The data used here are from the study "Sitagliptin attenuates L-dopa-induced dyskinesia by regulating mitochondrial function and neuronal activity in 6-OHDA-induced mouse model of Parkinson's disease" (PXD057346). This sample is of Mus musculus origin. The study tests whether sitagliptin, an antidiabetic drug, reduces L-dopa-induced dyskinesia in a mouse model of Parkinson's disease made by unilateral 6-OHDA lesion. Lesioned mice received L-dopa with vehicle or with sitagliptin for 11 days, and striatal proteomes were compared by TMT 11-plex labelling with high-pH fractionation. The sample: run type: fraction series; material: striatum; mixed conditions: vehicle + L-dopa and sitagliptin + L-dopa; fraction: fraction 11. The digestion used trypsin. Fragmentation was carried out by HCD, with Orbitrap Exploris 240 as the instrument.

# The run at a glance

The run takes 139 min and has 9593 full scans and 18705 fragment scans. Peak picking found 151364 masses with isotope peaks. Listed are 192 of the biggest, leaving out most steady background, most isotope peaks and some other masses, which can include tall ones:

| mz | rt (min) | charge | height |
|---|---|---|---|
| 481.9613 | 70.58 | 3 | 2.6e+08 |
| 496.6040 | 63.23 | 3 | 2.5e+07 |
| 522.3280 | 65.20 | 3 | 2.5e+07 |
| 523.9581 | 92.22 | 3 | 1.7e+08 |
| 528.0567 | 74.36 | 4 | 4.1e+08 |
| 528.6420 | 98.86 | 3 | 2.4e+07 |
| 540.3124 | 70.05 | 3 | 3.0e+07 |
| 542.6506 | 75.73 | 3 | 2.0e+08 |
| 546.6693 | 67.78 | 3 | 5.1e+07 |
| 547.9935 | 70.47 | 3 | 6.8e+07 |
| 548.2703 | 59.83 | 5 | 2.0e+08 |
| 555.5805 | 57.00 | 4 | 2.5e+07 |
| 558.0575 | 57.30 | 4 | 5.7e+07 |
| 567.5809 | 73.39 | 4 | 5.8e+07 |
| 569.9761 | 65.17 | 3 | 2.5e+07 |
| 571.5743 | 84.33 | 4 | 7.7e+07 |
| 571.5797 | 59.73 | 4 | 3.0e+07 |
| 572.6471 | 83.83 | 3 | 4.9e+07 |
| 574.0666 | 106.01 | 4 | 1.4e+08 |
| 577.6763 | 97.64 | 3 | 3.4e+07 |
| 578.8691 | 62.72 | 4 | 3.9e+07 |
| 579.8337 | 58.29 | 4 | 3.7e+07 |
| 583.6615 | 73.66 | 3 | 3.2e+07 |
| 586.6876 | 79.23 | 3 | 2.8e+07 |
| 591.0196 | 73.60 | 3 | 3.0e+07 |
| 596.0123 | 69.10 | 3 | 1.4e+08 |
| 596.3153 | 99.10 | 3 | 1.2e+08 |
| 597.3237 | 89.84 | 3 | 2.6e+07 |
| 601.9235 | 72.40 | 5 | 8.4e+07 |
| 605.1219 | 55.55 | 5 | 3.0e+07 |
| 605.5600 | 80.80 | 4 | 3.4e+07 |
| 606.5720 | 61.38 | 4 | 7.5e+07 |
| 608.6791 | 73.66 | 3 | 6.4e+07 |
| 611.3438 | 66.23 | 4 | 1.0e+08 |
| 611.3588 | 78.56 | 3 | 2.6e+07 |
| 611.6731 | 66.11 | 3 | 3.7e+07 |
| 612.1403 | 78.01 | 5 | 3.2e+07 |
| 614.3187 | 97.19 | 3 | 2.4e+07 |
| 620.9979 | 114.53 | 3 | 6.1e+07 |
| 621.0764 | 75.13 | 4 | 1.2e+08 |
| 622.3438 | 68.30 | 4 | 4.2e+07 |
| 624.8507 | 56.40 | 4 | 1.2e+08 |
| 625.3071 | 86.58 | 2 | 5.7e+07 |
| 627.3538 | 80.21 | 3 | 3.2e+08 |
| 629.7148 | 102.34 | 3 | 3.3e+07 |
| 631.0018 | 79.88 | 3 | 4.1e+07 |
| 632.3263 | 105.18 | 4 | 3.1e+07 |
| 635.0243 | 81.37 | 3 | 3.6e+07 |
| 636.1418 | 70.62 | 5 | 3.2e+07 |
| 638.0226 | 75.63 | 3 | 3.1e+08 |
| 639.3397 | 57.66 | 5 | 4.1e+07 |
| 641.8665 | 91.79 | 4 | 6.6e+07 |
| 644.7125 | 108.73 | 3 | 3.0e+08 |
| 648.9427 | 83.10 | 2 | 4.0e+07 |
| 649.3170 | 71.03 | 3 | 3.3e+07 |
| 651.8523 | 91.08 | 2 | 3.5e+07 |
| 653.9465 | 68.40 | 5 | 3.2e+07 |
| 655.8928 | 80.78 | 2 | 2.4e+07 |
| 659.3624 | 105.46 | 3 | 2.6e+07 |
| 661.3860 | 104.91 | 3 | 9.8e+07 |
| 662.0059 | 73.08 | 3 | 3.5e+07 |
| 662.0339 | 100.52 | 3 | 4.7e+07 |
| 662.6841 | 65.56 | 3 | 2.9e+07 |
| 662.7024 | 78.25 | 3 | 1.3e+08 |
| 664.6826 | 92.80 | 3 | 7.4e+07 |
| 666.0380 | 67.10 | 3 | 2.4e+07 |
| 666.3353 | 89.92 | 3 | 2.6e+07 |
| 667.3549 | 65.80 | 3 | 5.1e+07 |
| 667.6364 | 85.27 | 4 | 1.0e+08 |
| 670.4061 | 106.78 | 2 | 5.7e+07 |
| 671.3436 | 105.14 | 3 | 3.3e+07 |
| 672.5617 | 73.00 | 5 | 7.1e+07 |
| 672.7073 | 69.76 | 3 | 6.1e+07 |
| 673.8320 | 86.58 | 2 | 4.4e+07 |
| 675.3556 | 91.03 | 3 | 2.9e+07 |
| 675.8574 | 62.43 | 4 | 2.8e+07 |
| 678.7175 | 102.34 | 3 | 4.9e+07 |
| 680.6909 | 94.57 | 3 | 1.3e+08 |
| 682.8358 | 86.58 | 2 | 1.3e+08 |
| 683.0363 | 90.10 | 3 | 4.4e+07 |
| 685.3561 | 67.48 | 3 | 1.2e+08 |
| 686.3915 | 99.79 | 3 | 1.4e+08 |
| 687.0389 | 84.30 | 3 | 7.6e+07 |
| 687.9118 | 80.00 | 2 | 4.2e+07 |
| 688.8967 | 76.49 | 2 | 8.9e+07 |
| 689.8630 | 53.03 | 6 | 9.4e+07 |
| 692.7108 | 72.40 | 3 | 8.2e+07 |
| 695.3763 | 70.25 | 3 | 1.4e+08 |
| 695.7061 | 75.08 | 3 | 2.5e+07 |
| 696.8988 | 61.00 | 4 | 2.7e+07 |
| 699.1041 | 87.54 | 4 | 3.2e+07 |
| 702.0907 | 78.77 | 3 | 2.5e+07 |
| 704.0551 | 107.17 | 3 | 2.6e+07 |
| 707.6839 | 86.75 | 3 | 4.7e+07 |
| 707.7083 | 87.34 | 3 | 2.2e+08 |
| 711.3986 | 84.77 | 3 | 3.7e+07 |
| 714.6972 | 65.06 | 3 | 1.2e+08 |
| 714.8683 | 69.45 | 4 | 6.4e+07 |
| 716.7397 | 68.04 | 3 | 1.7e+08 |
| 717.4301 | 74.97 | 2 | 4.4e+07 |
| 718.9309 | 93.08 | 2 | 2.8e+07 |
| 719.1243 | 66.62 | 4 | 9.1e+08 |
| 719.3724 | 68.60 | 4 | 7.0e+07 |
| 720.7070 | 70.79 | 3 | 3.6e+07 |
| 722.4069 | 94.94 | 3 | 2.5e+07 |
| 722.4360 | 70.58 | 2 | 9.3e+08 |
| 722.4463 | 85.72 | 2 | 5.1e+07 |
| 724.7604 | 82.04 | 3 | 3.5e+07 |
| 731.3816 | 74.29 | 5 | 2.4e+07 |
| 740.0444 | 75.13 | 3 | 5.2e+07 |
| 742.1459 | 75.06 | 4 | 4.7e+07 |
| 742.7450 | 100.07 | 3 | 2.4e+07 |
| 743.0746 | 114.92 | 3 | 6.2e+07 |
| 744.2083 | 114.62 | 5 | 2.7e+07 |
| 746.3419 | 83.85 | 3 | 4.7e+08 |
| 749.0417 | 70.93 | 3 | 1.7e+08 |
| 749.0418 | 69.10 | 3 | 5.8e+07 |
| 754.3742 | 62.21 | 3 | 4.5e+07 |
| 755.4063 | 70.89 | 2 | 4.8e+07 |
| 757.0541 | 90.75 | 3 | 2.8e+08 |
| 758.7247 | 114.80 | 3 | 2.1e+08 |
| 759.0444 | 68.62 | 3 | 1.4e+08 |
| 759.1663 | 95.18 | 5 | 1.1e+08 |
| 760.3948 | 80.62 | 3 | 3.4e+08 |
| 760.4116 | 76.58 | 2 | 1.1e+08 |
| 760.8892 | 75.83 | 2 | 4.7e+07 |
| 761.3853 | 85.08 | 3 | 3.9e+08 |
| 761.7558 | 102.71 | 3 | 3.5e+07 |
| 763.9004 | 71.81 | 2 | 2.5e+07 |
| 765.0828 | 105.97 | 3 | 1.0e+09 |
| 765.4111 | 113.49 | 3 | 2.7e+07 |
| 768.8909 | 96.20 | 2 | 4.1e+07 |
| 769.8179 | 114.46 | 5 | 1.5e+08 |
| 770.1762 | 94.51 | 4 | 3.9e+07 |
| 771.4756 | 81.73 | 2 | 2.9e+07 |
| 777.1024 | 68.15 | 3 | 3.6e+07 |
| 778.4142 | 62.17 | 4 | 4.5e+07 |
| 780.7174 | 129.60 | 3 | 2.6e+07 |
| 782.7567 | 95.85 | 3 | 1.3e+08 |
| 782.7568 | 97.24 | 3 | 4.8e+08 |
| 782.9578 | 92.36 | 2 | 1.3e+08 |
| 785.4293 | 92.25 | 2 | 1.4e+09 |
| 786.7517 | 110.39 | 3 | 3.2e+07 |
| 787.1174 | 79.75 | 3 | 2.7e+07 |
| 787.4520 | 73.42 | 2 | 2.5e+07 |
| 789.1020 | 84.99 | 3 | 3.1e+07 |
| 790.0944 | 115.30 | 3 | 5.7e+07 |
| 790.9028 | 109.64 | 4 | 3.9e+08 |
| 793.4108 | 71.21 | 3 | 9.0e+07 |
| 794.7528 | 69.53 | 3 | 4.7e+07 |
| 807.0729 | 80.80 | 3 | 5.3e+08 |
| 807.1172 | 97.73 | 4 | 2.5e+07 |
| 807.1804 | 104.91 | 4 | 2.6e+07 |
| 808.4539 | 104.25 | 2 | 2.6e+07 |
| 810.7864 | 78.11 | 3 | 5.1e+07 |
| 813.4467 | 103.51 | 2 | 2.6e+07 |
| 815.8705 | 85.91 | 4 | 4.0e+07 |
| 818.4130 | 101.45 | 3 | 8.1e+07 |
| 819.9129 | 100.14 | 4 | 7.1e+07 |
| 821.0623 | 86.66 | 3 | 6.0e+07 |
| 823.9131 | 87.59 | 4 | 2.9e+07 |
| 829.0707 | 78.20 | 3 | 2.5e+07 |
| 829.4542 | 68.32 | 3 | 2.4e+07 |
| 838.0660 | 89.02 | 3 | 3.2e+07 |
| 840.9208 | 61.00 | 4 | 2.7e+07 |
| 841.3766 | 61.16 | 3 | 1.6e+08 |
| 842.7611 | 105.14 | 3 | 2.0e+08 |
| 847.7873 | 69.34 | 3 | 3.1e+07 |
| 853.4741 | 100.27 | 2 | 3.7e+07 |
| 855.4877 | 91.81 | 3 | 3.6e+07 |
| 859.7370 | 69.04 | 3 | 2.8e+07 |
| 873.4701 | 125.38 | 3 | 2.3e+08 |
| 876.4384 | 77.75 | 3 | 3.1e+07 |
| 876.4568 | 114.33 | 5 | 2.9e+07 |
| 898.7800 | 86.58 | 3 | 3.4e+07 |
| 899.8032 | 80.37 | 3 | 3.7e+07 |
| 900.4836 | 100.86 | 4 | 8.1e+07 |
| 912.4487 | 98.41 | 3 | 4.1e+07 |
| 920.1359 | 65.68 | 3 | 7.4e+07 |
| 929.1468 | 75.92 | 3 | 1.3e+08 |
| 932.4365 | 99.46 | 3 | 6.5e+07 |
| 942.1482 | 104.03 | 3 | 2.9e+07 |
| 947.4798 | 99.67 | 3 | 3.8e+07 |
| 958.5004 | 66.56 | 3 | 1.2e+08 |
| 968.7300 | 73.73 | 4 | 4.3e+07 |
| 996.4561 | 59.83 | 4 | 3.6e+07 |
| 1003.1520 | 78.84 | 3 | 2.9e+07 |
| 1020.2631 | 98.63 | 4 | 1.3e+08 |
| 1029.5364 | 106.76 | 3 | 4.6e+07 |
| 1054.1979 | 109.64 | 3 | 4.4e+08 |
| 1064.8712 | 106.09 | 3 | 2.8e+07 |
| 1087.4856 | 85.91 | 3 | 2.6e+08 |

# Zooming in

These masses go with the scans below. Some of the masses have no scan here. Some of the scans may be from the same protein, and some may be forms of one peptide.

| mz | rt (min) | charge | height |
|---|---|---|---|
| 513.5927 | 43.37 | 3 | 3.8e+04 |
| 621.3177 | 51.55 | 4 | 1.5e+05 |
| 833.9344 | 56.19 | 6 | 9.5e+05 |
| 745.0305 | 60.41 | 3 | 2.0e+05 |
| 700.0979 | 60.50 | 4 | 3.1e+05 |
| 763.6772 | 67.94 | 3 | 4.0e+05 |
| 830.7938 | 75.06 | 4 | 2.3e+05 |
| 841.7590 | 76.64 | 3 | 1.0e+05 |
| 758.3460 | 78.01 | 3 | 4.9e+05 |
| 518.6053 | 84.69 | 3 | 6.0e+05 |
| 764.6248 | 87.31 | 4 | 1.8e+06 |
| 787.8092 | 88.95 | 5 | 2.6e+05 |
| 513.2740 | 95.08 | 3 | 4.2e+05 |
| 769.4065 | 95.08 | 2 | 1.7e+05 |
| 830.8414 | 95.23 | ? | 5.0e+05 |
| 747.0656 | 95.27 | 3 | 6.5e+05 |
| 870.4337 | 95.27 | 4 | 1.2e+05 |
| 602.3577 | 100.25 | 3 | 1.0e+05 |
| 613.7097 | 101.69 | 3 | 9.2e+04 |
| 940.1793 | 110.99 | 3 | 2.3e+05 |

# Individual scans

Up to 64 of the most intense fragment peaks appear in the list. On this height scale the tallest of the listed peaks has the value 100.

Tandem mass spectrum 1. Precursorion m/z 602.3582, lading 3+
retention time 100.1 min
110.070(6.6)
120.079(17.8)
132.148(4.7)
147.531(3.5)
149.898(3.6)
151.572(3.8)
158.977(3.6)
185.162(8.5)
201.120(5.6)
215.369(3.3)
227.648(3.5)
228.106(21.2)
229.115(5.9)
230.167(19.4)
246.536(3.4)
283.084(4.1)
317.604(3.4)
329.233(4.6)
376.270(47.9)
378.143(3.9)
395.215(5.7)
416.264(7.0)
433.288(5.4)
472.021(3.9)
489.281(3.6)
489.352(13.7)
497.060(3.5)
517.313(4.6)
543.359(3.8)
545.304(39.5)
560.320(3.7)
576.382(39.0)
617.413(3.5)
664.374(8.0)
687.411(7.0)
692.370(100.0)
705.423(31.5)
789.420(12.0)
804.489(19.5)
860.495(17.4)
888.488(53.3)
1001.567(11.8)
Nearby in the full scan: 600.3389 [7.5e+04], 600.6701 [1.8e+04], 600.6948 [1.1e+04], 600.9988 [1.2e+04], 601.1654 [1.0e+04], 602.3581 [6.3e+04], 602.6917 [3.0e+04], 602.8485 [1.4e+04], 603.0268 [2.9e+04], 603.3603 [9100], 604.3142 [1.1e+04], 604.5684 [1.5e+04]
Interpretation: (tmt)-VSEFPVIVESLK(tmt) (high)
Peak identities: {"376.270": "y1", "489.352": "y2", "576.382": "y3", "705.423": "y4", "804.489": "y5", "329.233": "b1", "416.264": "b2", "545.304": "b3", "692.370": "b4", "789.420": "b5", "888.488": "b6", "1001.567": "b7", "687.411": "y4-H2O", "517.313": "a3", "664.374": "a4", "860.495": "a6", "201.120": "internal SL", "229.115": "internal VE", "120.079": "imm(F)", "230.167": "cleaved tag"}

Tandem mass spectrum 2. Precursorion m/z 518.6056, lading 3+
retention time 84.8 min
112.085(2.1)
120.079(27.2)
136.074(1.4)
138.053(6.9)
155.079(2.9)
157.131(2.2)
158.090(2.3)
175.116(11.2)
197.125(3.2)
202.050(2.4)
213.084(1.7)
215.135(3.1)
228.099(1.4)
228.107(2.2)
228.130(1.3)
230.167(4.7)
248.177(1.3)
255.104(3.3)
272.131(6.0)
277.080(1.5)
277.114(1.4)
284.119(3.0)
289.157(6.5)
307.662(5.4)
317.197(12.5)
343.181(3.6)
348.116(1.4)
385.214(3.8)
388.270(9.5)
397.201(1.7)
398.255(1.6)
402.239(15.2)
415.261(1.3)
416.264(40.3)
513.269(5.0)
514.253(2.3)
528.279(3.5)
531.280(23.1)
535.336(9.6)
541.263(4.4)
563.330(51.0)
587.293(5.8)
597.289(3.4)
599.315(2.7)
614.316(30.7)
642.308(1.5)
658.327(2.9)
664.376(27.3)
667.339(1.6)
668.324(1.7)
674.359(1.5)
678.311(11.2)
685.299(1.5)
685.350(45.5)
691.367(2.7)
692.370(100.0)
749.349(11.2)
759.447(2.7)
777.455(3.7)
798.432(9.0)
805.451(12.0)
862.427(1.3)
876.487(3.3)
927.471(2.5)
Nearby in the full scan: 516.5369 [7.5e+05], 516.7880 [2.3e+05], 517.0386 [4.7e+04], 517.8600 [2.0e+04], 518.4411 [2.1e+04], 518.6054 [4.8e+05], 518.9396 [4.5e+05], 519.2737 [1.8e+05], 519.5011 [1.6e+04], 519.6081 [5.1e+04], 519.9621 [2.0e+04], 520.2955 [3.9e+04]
Interpretation: (tmt)-SVFEIAM(ox)ELNR (high)
Peak identities: {"175.116": "y1", "289.157": "y2", "402.239": "y3", "531.280": "y4", "678.311": "y5", "749.349": "y6", "862.427": "y7", "317.197": "b1", "416.264": "b2", "563.330": "b3", "692.370": "b4", "805.451": "b5", "876.487": "b6", "158.090": "y1-NH3", "272.131": "y2-NH3", "385.214": "y3-NH3", "513.269": "y4-H2O", "514.253": "y4-NH3", "614.316": "y5-CH4SO", "685.350": "y6-CH4SO", "798.432": "y7-CH4SO", "927.471": "y8-CH4SO", "398.255": "b2-H2O", "674.359": "b4-H2O", "388.270": "a2", "535.336": "a3", "664.376": "a4", "777.455": "a5", "228.130": "internal LN", "277.080": "internal M(ox)E", "277.114": "internal FE", "348.116": "internal AM(ox)E", "112.085": "imm(R-NH3)", "120.079": "imm(F)", "230.167": "cleaved tag"}

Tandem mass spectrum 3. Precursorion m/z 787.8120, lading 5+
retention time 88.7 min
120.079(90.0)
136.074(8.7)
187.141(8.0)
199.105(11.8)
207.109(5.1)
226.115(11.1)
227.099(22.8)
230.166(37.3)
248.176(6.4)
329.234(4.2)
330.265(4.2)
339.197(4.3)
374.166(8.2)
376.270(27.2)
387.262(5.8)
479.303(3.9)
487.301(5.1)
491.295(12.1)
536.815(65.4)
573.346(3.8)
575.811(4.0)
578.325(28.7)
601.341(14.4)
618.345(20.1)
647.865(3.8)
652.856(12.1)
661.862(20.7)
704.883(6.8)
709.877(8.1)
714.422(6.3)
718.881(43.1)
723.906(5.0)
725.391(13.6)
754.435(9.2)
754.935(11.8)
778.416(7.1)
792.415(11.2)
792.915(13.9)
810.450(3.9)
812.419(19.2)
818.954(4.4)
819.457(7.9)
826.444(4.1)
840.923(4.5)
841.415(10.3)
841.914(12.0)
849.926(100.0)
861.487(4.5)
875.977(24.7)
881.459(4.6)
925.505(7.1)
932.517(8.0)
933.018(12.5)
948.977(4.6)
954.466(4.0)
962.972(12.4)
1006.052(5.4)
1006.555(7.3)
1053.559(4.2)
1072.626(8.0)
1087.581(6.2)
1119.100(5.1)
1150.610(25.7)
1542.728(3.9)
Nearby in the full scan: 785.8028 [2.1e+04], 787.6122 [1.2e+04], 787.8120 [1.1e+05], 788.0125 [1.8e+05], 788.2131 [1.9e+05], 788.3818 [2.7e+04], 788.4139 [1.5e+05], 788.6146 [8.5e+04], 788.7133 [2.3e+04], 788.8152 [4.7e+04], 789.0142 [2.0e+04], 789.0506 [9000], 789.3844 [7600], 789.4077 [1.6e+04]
Interpretation: (tmt)-VK(tmt)SPSDYSNFDPEFLNEK(tmt)PQLSFSDK(tmt) (high)
Peak identities: {"376.270": "y1", "491.295": "y2", "578.325": "y3", "725.391": "y4", "812.419": "y5", "925.505": "y6", "1053.559": "y7", "1150.610": "y8", "575.811": "y8++", "754.435": "y9++", "818.954": "y10++", "875.977": "y11++", "932.517": "y12++", "1006.052": "y13++", "1119.100": "y15++", "329.234": "b1", "387.262": "b3++", "479.303": "b5++", "1072.626": "b6", "536.815": "b6++", "618.345": "b7++", "661.862": "b8++", "718.881": "b9++", "792.415": "b10++", "849.926": "b11++", "962.972": "b13++", "810.450": "y10-NH3++", "652.856": "b8-H2O++", "709.877": "b9-H2O++", "840.923": "b11-H2O++", "841.415": "b11-NH3++", "954.466": "b13-NH3++", "199.105": "internal PE-CO", "226.115": "internal PQ", "227.099": "internal PE", "339.197": "internal PQL", "374.166": "internal PEF", "487.301": "internal EK(tmt)", "601.341": "internal NEK(tmt)", "714.422": "internal LNEK(tmt)", "120.079": "imm(F)", "136.074": "imm(Y)", "230.166": "cleaved tag", "754.935": "y9++ isotope", "792.915": "b10++ isotope", "819.457": "y10++ isotope", "841.914": "b11-NH3++ isotope", "933.018": "y12++ isotope", "1006.555": "y13++ isotope"}

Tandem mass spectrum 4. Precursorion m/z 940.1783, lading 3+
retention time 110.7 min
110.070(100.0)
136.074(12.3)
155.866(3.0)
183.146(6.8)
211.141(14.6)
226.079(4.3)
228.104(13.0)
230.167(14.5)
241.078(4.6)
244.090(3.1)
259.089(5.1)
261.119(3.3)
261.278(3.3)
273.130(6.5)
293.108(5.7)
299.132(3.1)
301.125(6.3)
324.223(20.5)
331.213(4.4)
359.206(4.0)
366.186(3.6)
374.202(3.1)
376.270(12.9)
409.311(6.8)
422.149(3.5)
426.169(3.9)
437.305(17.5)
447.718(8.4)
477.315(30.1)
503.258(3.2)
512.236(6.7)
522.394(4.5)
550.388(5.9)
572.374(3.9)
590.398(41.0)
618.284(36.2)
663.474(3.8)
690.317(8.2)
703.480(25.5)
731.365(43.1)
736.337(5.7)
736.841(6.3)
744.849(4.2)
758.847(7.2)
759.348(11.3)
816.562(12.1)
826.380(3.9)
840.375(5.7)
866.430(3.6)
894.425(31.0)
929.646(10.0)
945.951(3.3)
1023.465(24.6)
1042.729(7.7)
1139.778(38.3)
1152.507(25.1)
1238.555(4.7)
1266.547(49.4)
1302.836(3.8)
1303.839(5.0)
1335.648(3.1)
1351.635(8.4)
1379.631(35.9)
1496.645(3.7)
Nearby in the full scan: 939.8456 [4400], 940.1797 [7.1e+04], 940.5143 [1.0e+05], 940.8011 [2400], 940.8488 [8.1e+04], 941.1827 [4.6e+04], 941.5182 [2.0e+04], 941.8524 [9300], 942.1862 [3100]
Interpretation: (tmt)-EGSDIYEENLHYPLLLILTK(tmt) (high)
Peak identities: {"376.270": "y1", "477.315": "y2", "590.398": "y3", "703.480": "y4", "816.562": "y5", "929.646": "y6", "1042.729": "y7", "1139.778": "y8", "1302.836": "y9", "359.206": "b1", "503.258": "b3", "618.284": "b4", "731.365": "b5", "894.425": "b6", "1023.465": "b7", "1152.507": "b8", "1266.547": "b9", "1379.631": "b10", "758.847": "b11++", "840.375": "b12++", "331.213": "a1", "866.430": "a6", "1238.555": "a9", "1351.635": "a10", "183.146": "internal PL-CO", "211.141": "internal PL", "226.079": "internal EN-H2O", "241.078": "internal EE-H2O", "244.090": "internal EN", "259.089": "internal EE", "261.119": "internal YP", "273.130": "internal HY-CO", "293.108": "internal YE", "301.125": "internal HY", "324.223": "internal PLL", "374.202": "internal YPL", "422.149": "internal YEE", "437.305": "internal PLLL", "550.388": "internal PLLLI", "663.474": "internal PLLLIL", "110.070": "imm(H)", "136.074": "imm(Y)", "230.167": "cleaved tag", "759.348": "b11++ isotope", "1303.839": "y9 isotope"}

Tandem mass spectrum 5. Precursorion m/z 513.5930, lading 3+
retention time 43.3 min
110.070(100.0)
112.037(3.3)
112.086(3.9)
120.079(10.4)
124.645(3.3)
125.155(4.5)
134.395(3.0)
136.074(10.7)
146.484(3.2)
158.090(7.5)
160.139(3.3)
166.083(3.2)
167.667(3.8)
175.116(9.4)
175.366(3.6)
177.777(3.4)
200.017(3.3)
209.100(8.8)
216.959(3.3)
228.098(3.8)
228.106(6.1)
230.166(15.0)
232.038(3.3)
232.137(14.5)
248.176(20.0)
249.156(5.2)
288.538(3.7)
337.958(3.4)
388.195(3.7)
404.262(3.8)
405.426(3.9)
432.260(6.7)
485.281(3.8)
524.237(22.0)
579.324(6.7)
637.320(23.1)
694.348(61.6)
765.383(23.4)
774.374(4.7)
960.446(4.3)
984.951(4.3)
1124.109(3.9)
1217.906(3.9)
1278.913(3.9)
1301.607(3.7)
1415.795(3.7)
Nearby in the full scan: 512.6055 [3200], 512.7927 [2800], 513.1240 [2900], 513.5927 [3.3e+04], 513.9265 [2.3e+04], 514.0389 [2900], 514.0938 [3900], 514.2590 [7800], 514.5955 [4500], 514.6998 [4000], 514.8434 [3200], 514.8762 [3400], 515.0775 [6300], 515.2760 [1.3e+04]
Interpretation: (tmt)-TTFDAHIYEGR (high)
Peak identities: {"175.116": "y1", "232.137": "y2", "524.237": "y4", "637.320": "y5", "774.374": "y6", "432.260": "b2", "579.324": "b3", "694.348": "b4", "765.383": "b5", "158.090": "y1-NH3", "404.262": "a2", "209.100": "internal AH", "110.070": "imm(H)", "112.086": "imm(R-NH3)", "120.079": "imm(F)", "136.074": "imm(Y)", "230.166": "cleaved tag"}

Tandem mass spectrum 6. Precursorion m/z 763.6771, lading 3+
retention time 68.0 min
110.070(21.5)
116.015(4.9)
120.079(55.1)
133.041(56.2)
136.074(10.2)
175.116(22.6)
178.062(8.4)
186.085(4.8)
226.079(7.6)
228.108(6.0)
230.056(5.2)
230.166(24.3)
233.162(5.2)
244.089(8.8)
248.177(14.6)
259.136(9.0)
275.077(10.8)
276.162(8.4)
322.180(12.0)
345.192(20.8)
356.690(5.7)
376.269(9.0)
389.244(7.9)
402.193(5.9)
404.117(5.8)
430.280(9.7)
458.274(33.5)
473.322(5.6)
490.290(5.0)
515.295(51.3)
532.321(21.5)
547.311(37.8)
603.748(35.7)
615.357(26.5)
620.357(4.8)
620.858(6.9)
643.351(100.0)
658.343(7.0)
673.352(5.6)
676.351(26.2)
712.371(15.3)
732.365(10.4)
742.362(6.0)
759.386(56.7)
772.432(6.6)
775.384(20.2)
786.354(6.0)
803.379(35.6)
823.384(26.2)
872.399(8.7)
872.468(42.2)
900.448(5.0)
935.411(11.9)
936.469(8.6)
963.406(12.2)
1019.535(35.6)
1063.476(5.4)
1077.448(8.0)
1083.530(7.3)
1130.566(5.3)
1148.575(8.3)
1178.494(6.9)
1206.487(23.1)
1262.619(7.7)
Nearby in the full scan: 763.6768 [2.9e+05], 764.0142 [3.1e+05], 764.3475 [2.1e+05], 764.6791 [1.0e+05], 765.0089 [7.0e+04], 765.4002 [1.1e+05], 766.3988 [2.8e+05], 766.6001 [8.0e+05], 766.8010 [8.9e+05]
Interpretation: (tmt)-DIGQC(cam)C(cam)NEFIM(ox)EGTLTR (high)
Peak identities: {"175.116": "y1", "276.162": "y2", "389.244": "y3", "490.290": "y4", "547.311": "y5", "676.351": "y6", "823.384": "y7", "936.469": "y8", "1083.530": "y9", "345.192": "b1", "458.274": "b2", "515.295": "b3", "643.351": "b4", "803.379": "b5", "963.406": "b6", "1077.448": "b7", "1206.487": "b8", "259.136": "y2-NH3", "658.343": "y6-H2O", "759.386": "y7-CH4SO", "872.468": "y8-CH4SO", "1019.535": "y9-CH4SO", "1148.575": "y10-CH4SO", "1262.619": "y11-CH4SO", "786.354": "b5-NH3", "430.280": "a2", "615.357": "a4", "775.384": "a5", "935.411": "a6", "1178.494": "a8", "186.085": "internal GQ", "226.079": "internal NE-H2O", "244.089": "internal NE", "275.077": "internal C(cam)N", "404.117": "internal C(cam)NE", "120.079": "imm(F)", "133.041": "imm(C(cam))", "230.166": "cleaved tag"}

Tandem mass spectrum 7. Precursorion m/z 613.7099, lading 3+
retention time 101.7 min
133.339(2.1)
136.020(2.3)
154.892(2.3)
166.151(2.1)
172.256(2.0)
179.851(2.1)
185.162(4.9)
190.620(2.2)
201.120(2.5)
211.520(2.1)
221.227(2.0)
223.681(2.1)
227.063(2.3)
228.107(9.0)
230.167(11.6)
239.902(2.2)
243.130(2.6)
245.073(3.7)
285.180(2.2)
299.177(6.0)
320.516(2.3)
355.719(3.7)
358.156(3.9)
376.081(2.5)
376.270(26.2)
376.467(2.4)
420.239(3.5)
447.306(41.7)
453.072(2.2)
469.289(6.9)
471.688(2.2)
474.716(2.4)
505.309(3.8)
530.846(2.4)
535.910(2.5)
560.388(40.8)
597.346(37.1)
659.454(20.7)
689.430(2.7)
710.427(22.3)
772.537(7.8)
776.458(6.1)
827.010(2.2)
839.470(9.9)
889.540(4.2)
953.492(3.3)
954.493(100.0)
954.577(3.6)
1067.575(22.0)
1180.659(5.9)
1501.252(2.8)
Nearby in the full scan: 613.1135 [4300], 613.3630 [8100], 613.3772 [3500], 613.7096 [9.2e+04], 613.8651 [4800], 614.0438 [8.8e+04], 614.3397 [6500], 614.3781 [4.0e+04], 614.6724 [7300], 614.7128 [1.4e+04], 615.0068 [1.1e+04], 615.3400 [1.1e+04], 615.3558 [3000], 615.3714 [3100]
Interpretation: not identified

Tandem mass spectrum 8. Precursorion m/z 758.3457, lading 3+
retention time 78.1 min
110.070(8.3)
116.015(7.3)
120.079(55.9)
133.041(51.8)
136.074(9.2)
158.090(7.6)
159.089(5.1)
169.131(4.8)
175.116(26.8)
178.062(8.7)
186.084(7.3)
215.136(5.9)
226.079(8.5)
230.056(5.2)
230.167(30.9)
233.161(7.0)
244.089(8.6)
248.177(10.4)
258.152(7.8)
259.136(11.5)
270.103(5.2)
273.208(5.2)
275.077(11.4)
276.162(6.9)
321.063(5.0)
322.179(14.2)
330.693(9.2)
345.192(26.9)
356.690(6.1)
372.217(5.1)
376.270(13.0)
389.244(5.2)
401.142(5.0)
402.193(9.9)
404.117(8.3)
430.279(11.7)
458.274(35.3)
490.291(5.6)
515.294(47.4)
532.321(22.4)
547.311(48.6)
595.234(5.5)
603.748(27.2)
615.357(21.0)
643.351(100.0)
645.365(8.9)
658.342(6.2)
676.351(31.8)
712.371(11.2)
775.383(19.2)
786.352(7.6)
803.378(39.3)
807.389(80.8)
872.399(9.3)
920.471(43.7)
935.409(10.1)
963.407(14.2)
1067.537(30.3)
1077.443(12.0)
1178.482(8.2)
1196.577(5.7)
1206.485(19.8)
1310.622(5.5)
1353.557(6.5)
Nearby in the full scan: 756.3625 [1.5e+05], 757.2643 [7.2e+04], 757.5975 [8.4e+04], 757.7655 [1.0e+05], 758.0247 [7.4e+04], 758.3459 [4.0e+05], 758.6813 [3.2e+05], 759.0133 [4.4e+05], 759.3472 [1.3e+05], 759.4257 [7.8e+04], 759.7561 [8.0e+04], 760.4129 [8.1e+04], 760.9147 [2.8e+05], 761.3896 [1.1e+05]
Relative to scan 6, this peptide measures about 15.99 Da lighter. Recurring here: scan 6's b7, b8, y1, y2, y3, y4, y5 and y6. Moved by the same mass: scan 6's y7 to 807.389, y8 to 920.471, y9 to 1067.537.
Interpretation: (tmt)-DIGQC(cam)C(cam)NEFIMEGTLTR (high)
Peak identities: {"175.116": "y1", "276.162": "y2", "389.244": "y3", "490.291": "y4", "547.311": "y5", "676.351": "y6", "807.389": "y7", "920.471": "y8", "1067.537": "y9", "1196.577": "y10", "1310.622": "y11", "345.192": "b1", "458.274": "b2", "515.294": "b3", "643.351": "b4", "803.378": "b5", "963.407": "b6", "1077.443": "b7", "1206.485": "b8", "1353.557": "b9", "158.090": "y1-NH3", "258.152": "y2-H2O", "259.136": "y2-NH3", "372.217": "y3-NH3", "658.342": "y6-H2O", "786.352": "b5-NH3", "430.279": "a2", "615.357": "a4", "775.383": "a5", "935.409": "a6", "186.084": "internal GQ", "215.136": "internal TL", "226.079": "internal NE-H2O", "244.089": "internal NE", "275.077": "internal C(cam)N", "321.063": "internal C(cam)C(cam)", "404.117": "internal C(cam)NE", "120.079": "imm(F)", "133.041": "imm(C(cam))", "230.167": "cleaved tag"}

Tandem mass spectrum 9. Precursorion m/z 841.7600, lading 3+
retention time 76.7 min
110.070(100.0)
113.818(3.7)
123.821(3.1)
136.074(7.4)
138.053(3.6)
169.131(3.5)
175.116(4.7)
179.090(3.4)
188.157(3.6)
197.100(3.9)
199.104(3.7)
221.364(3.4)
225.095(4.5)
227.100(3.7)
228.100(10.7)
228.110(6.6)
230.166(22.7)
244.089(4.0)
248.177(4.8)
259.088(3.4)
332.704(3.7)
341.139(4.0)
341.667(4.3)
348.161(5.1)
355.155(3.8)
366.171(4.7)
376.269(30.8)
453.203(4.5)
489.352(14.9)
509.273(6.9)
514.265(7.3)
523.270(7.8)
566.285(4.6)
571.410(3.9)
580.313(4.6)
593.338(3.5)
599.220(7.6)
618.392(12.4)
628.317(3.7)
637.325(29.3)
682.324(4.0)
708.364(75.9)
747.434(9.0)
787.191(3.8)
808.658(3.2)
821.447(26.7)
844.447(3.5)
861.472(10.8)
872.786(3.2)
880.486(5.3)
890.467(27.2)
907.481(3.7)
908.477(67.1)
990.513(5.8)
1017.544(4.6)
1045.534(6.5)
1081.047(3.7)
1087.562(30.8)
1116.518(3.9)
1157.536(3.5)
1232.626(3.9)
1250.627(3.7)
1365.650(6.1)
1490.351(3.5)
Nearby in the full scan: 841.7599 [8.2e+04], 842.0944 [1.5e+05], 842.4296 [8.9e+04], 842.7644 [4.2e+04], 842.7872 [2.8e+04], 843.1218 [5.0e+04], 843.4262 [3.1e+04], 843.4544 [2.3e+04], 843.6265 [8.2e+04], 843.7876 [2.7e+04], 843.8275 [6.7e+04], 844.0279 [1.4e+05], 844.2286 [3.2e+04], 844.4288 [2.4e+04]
Interpretation: (tmt)-YSLDISHIDYPENEEIK(tmt) (high)
Peak identities: {"376.269": "y1", "489.352": "y2", "618.392": "y3", "747.434": "y4", "861.472": "y5", "990.513": "y6", "1087.562": "y7", "1250.627": "y8", "1365.650": "y9", "593.338": "b3", "708.364": "b4", "821.447": "b5", "908.477": "b6", "1045.534": "b7", "523.270": "b7++", "637.325": "b9++", "844.447": "y5-NH3", "1232.626": "y8-H2O", "890.467": "b6-H2O", "514.265": "b7-H2O++", "628.317": "b9-H2O++", "880.486": "a6", "1017.544": "a7", "197.100": "internal SH-CO", "199.104": "internal PE-CO", "225.095": "internal SH", "227.100": "internal PE", "244.089": "internal EN", "259.088": "internal EE", "341.139": "internal PEN", "366.171": "internal HID", "453.203": "internal DISH", "599.220": "internal PENEE", "110.070": "imm(H)", "136.074": "imm(Y)", "230.166": "cleaved tag"}

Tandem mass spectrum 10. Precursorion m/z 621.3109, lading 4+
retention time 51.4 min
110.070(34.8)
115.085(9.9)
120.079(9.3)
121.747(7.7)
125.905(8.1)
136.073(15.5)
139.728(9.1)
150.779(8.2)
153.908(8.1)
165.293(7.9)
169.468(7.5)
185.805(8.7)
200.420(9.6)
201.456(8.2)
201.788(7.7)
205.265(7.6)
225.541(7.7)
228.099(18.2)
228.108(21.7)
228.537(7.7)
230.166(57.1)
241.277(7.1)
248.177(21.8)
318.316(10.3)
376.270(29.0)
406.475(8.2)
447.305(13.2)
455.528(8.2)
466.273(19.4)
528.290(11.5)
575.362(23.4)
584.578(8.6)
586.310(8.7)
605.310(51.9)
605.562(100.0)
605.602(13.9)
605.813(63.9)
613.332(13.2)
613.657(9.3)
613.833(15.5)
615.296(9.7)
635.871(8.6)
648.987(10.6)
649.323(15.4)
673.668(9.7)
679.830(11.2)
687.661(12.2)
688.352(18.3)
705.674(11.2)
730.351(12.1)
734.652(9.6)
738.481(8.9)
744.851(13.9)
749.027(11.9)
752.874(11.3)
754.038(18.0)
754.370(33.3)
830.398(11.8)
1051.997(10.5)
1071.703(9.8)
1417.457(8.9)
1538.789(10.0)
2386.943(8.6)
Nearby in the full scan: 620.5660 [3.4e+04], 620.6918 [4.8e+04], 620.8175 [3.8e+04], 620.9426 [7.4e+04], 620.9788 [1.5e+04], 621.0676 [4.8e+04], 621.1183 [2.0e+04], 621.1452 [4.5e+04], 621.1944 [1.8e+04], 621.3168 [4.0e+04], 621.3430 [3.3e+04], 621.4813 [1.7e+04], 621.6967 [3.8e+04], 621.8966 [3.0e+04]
Interpretation: (tmt)-M(ox)SQVMREWEEAERQAK(tmt) (medium); else (tmt)-MSQVM(ox)REWEEAERQAK(tmt) (very low)
Peak identities (first sequence): {"376.270": "y1", "447.305": "y2", "575.362": "y3", "466.273": "y6++", "688.352": "y9++", "752.874": "y10++", "673.668": "y14+++", "586.310": "y8-H2O++", "528.290": "b3-CH4SO", "605.310": "prec-CH4SO++++", "230.166": "cleaved tag", "605.562": "prec-CH4SO++++ isotope", "605.813": "prec-CH4SO++++ 2nd isotope"}

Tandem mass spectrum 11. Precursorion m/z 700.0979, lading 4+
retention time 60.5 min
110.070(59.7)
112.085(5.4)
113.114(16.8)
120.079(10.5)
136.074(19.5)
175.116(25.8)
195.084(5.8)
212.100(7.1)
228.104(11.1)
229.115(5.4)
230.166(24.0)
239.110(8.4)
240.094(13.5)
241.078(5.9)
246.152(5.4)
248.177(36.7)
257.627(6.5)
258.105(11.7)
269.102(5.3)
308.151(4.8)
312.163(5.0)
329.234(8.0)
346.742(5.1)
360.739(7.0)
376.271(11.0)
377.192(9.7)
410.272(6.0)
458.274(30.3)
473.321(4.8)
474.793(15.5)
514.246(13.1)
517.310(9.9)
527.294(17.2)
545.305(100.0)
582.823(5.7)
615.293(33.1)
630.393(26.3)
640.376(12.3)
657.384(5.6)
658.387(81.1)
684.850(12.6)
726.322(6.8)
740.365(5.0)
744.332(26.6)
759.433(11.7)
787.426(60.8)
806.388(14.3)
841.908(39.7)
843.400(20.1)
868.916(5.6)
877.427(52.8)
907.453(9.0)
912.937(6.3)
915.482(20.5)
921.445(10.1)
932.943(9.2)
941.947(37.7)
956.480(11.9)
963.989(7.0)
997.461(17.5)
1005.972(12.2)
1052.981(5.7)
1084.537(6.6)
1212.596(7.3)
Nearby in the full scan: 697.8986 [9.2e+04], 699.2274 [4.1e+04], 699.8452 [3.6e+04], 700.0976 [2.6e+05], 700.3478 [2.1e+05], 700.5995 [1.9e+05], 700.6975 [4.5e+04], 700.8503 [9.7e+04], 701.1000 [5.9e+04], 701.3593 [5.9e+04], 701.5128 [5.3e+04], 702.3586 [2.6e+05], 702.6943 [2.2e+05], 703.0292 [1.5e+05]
Interpretation: (tmt)-VESLEQEAANERQQLVETHMAR (high)
Peak identities: {"175.116": "y1", "246.152": "y2", "377.192": "y3", "514.246": "y4", "257.627": "y4++", "615.293": "y5", "308.151": "y5++", "744.332": "y6", "843.400": "y7", "956.480": "y8", "1084.537": "y9", "1212.596": "y10", "684.850": "y11++", "806.388": "y13++", "841.908": "y14++", "877.427": "y15++", "941.947": "y16++", "1005.972": "y17++", "329.234": "b1", "458.274": "b2", "545.305": "b3", "658.387": "b4", "787.426": "b5", "915.482": "b6", "921.445": "b14++", "726.322": "y6-H2O", "740.365": "y12-H2O++", "868.916": "y15-NH3++", "932.943": "y16-H2O++", "997.461": "y17-NH3++", "527.294": "b3-H2O", "640.376": "b4-H2O", "912.937": "b14-NH3++", "517.310": "a3", "630.393": "a4", "759.433": "a5", "229.115": "internal VE", "239.110": "internal TH", "240.094": "internal EQ-H2O", "258.105": "internal EQ", "269.102": "internal HM", "110.070": "imm(H)", "112.085": "imm(R-NH3)", "230.166": "cleaved tag"}

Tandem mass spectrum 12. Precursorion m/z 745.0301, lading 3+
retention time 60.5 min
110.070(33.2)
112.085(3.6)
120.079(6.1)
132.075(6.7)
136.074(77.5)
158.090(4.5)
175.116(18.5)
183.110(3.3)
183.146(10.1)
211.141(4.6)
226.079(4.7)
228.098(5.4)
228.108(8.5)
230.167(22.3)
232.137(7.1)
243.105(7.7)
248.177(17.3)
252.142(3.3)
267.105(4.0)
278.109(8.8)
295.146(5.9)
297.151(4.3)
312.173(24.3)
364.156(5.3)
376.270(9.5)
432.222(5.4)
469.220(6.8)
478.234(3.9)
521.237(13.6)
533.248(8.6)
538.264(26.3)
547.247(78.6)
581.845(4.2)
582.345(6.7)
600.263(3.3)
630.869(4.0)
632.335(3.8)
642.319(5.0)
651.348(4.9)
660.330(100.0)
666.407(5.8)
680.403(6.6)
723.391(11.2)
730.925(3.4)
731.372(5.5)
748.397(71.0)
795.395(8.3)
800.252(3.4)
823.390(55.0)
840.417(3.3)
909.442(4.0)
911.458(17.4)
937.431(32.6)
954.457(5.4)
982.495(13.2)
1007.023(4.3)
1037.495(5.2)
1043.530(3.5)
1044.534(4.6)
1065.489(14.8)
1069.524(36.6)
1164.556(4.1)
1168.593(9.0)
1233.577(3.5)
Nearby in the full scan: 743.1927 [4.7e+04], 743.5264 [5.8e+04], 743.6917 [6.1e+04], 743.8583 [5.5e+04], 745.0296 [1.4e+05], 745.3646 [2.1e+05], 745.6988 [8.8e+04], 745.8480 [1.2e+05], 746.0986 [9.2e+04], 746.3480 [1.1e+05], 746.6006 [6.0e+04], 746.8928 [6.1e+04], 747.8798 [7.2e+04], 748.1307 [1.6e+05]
Interpretation: (tmt)-SDDIYNQVSAYPLPEHR (high)
Peak identities: {"175.116": "y1", "312.173": "y2", "538.264": "y4", "651.348": "y5", "748.397": "y6", "911.458": "y7", "982.495": "y8", "1069.524": "y9", "1168.593": "y10", "432.222": "b2", "547.247": "b3", "660.330": "b4", "823.390": "b5", "937.431": "b6", "1065.489": "b7", "1164.556": "b8", "158.090": "y1-NH3", "295.146": "y2-NH3", "521.237": "y4-NH3", "731.372": "y6-NH3", "642.319": "b4-H2O", "1233.577": "b9-H2O", "632.335": "a4", "795.395": "a5", "909.442": "a6", "1037.495": "a7", "183.146": "internal PL-CO", "211.141": "internal PL", "243.105": "internal NQ", "267.105": "internal EH", "278.109": "internal YN", "364.156": "internal PEH", "110.070": "imm(H)", "112.085": "imm(R-NH3)", "136.074": "imm(Y)", "230.167": "cleaved tag"}

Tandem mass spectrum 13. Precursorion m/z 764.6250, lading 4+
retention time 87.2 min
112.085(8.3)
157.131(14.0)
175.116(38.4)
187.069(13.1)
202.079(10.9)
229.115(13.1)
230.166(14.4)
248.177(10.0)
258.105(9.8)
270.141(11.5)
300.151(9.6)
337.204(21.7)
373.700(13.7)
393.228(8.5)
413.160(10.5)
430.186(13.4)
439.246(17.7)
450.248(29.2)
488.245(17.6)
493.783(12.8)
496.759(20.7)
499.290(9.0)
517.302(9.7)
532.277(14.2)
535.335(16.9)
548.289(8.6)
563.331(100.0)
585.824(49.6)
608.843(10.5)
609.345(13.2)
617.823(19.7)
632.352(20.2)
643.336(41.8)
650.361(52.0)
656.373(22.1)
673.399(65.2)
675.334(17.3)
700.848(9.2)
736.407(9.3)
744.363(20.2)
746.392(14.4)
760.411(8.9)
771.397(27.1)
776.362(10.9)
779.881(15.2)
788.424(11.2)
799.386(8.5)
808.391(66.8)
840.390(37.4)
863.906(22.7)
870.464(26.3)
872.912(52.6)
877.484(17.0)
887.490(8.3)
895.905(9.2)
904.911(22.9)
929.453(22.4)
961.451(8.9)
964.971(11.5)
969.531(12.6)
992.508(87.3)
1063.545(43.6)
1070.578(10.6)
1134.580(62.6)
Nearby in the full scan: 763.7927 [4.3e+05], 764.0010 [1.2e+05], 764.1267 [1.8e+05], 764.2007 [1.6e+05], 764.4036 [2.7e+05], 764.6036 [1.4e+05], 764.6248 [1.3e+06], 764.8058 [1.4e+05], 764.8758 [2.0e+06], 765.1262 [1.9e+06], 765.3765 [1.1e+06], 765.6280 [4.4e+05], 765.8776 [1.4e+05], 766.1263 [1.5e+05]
Interpretation: (tmt)-YGISNLDAAIEGASDDM(ox)TVVDAASLRR (high)
Peak identities: {"175.116": "y1", "673.399": "y6", "337.204": "y6++", "788.424": "y7", "887.490": "y8", "493.783": "y9++", "617.823": "y11++", "675.334": "y12++", "776.362": "y14++", "840.390": "y16++", "904.911": "y17++", "961.451": "y18++", "393.228": "b1", "450.248": "b2", "563.331": "b3", "650.361": "b4", "877.484": "b6", "992.508": "b7", "1063.545": "b8", "1134.580": "b9", "656.373": "y6-NH3", "771.397": "y7-NH3", "870.464": "y8-NH3", "969.531": "y9-NH3", "1070.578": "y10-NH3", "585.824": "y11-CH4SO++", "643.336": "y12-CH4SO++", "744.363": "y14-CH4SO++", "808.391": "y16-CH4SO++", "872.912": "y17-CH4SO++", "895.905": "y17-H2O++", "929.453": "y18-CH4SO++", "632.352": "b4-H2O", "746.392": "b5-H2O", "535.335": "a3", "187.069": "internal DA", "202.079": "internal SN", "229.115": "internal LD", "258.105": "internal DAA", "300.151": "internal LDA", "430.186": "internal SNLD", "112.085": "imm(R-NH3)", "230.166": "cleaved tag"}

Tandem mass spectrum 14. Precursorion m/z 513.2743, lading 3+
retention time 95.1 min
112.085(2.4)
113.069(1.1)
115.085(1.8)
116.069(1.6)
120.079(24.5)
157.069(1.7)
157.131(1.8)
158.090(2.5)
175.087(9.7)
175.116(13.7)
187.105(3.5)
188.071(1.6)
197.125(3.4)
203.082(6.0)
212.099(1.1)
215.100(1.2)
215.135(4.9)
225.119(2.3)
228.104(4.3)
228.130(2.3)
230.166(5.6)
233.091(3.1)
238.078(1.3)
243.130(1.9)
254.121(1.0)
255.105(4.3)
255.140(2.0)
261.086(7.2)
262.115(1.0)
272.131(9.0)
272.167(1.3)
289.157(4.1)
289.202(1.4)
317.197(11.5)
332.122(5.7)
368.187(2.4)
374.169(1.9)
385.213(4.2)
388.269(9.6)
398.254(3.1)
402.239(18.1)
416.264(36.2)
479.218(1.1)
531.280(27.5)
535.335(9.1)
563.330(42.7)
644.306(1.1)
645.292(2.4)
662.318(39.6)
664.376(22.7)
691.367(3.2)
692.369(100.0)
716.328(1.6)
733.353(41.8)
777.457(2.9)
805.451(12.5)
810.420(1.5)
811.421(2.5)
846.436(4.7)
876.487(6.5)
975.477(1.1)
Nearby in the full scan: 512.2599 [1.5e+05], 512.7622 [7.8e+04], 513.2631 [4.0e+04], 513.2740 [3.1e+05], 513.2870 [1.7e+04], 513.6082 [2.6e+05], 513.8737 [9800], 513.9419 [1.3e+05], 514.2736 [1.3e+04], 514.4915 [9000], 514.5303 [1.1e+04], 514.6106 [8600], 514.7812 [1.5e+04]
Against scan 2, this peptide measures about 15.99 Da lighter. The peaks in common include scan 2's b3, b4, b5, b6, y1, y2, y3 and y4. Moved by the same mass: scan 2's y5 to 662.318, y6 to 733.353, y7 to 846.436.
Interpretation: (tmt)-SVFEIAMELNR (high)
Peak identities: {"175.116": "y1", "289.157": "y2", "402.239": "y3", "531.280": "y4", "662.318": "y5", "733.353": "y6", "846.436": "y7", "975.477": "y8", "317.197": "b1", "416.264": "b2", "563.330": "b3", "692.369": "b4", "805.451": "b5", "876.487": "b6", "158.090": "y1-NH3", "272.131": "y2-NH3", "385.213": "y3-NH3", "644.306": "y5-H2O", "645.292": "y5-NH3", "716.328": "y6-NH3", "398.254": "b2-H2O", "289.202": "a1", "388.269": "a2", "535.335": "a3", "664.376": "a4", "777.457": "a5", "175.087": "internal AM-CO", "203.082": "internal AM", "215.135": "internal EI-CO", "225.119": "internal EI-H2O", "228.130": "internal LN", "233.091": "internal ME-CO", "243.130": "internal EI", "261.086": "internal ME", "332.122": "internal AME", "374.169": "internal MEL", "112.085": "imm(R-NH3)", "120.079": "imm(F)", "230.166": "cleaved tag"}

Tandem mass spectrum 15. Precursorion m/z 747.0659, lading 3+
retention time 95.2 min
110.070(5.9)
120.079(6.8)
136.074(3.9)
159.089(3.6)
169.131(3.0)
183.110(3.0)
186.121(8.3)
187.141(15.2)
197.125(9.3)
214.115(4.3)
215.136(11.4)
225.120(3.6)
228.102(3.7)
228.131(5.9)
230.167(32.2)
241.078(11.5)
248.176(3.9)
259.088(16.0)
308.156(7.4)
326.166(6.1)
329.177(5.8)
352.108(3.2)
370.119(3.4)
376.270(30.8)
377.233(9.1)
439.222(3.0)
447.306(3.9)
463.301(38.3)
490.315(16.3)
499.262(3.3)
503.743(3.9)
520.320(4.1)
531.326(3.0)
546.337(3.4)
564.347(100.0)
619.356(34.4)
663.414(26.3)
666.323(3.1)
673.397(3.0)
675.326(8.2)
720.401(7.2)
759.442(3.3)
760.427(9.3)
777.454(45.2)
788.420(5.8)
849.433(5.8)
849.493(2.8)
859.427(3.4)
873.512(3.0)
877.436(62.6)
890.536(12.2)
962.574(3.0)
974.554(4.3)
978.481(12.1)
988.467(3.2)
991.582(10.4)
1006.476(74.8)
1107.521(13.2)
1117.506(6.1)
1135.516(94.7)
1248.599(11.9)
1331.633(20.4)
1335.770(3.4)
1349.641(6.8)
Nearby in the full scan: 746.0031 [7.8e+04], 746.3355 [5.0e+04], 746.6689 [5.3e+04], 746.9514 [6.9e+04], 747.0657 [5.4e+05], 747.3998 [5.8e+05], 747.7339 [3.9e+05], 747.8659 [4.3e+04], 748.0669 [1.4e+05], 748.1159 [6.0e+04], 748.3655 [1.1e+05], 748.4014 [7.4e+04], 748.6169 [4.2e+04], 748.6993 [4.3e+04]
Interpretation: (tmt)-FLEEEEEITINVTSK(tmt) (high)
Peak identities: {"376.270": "y1", "463.301": "y2", "564.347": "y3", "663.414": "y4", "777.454": "y5", "890.536": "y6", "991.582": "y7", "377.233": "b1", "490.315": "b2", "619.356": "b3", "877.436": "b5", "1006.476": "b6", "1135.516": "b7", "1248.599": "b8", "1349.641": "b9", "546.337": "y3-H2O", "759.442": "y5-H2O", "760.427": "y5-NH3", "873.512": "y6-NH3", "974.554": "y7-NH3", "859.427": "b5-H2O", "988.467": "b6-H2O", "1117.506": "b7-H2O", "1331.633": "b9-H2O", "978.481": "a6", "1107.521": "a7", "186.121": "internal NV-CO", "187.141": "internal IT-CO", "197.125": "internal IT-H2O", "214.115": "internal NV", "215.136": "internal IT", "228.131": "internal IN", "241.078": "internal EE-H2O", "259.088": "internal EE", "329.177": "internal TIN", "120.079": "imm(F)", "230.167": "cleaved tag"}

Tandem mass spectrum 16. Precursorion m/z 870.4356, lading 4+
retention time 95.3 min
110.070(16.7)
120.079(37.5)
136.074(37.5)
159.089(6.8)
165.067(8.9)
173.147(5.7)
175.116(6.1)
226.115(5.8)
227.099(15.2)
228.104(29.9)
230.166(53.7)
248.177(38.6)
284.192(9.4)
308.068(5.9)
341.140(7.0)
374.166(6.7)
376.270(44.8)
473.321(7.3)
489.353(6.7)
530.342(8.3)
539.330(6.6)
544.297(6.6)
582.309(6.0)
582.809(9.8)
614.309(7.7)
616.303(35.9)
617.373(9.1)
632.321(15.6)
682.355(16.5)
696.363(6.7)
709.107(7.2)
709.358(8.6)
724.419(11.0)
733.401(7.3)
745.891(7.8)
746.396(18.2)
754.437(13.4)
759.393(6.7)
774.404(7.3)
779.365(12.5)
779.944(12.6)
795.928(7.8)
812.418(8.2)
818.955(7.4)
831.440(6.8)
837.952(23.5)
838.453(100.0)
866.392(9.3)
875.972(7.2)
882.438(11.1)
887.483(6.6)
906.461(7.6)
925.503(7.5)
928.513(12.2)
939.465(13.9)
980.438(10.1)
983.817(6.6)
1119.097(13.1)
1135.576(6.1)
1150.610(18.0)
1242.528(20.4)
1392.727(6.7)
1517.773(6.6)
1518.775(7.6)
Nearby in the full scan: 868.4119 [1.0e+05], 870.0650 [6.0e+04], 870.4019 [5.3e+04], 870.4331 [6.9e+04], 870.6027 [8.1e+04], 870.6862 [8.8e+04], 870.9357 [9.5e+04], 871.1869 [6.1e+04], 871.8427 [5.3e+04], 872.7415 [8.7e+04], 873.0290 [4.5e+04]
Against scan 3, the neutral mass is about 456.31 Da lighter. The peaks in common include scan 3's y1, y5, y6, y8, y9++, y10++, y11++ and y15++. Moved by the same mass: that scan's b6 to 616.303 (b4 here).
Interpretation: (tmt)-SPSDYSNFDPEFLNEK(tmt)PQLSFSDK(tmt) (fairly high)
Peak identities: {"376.270": "y1", "812.418": "y5", "925.503": "y6", "1150.610": "y8", "754.437": "y9++", "818.955": "y10++", "875.972": "y11++", "1119.097": "y15++", "746.396": "y15+++", "616.303": "b4", "779.365": "b5", "866.392": "b6", "980.438": "b7", "1242.528": "b9", "374.166": "internal PEF", "120.079": "imm(F)", "136.074": "imm(Y)", "230.166": "cleaved tag"}

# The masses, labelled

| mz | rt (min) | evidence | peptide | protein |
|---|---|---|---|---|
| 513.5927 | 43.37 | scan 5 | (tmt)-TTFDAHIYEGR | Prkcd |
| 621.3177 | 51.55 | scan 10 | (tmt)-M(ox)SQVMREWEEAERQAK(tmt) (site uncertain) | App |
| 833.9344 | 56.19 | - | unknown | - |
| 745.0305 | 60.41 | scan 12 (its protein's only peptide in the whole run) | (tmt)-SDDIYNQVSAYPLPEHR | Washc5 (rests on one peptide) |
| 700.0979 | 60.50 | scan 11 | (tmt)-VESLEQEAANERQQLVETHMAR | App |
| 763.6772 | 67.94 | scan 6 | (tmt)-DIGQC(cam)C(cam)NEFIM(ox)EGTLTR | Sos1 |
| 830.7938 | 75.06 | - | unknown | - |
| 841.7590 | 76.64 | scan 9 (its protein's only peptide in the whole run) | (tmt)-YSLDISHIDYPENEEIK(tmt) | Wdr11 (rests on one peptide) |
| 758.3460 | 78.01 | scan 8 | (tmt)-DIGQC(cam)C(cam)NEFIMEGTLTR | Sos1 |
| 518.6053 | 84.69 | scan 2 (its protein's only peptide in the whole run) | (tmt)-SVFEIAM(ox)ELNR | Dbt (rests on one peptide) |
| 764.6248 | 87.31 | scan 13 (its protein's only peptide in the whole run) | (tmt)-YGISNLDAAIEGASDDM(ox)TVVDAASLRR | Mff (rests on one peptide) |
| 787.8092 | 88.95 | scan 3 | (tmt)-VK(tmt)SPSDYSNFDPEFLNEK(tmt)PQLSFSDK(tmt) | Prkcd |
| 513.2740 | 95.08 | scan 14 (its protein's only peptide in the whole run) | (tmt)-SVFEIAMELNR | Dbt (rests on one peptide) |
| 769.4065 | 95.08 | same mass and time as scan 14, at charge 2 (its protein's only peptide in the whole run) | (tmt)-SVFEIAMELNR | Dbt (rests on one peptide) |
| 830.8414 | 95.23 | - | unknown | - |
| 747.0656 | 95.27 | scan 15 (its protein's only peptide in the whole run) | (tmt)-FLEEEEEITINVTSK(tmt) | Dhx29 (rests on one peptide) |
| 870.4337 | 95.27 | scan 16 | (tmt)-SPSDYSNFDPEFLNEK(tmt)PQLSFSDK(tmt) | Prkcd |
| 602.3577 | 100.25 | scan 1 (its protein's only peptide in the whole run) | (tmt)-VSEFPVIVESLK(tmt) | Ric8b (rests on one peptide) |
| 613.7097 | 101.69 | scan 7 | unknown | - |
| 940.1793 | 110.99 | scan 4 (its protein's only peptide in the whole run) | (tmt)-EGSDIYEENLHYPLLLILTK(tmt) | Camkmt (rests on one peptide) |

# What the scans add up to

- Scans 3, 5 and 16: 3 peptides of Protein kinase C delta type (Prkcd, P28867). These scans cover residues 57-67 and 622-647 of its 674 residues.
- Scans 10 and 11: 2 peptides of Amyloid-beta precursor protein (App, P12023). These scans cover residues 406-421 and 439-460 of its 770 residues.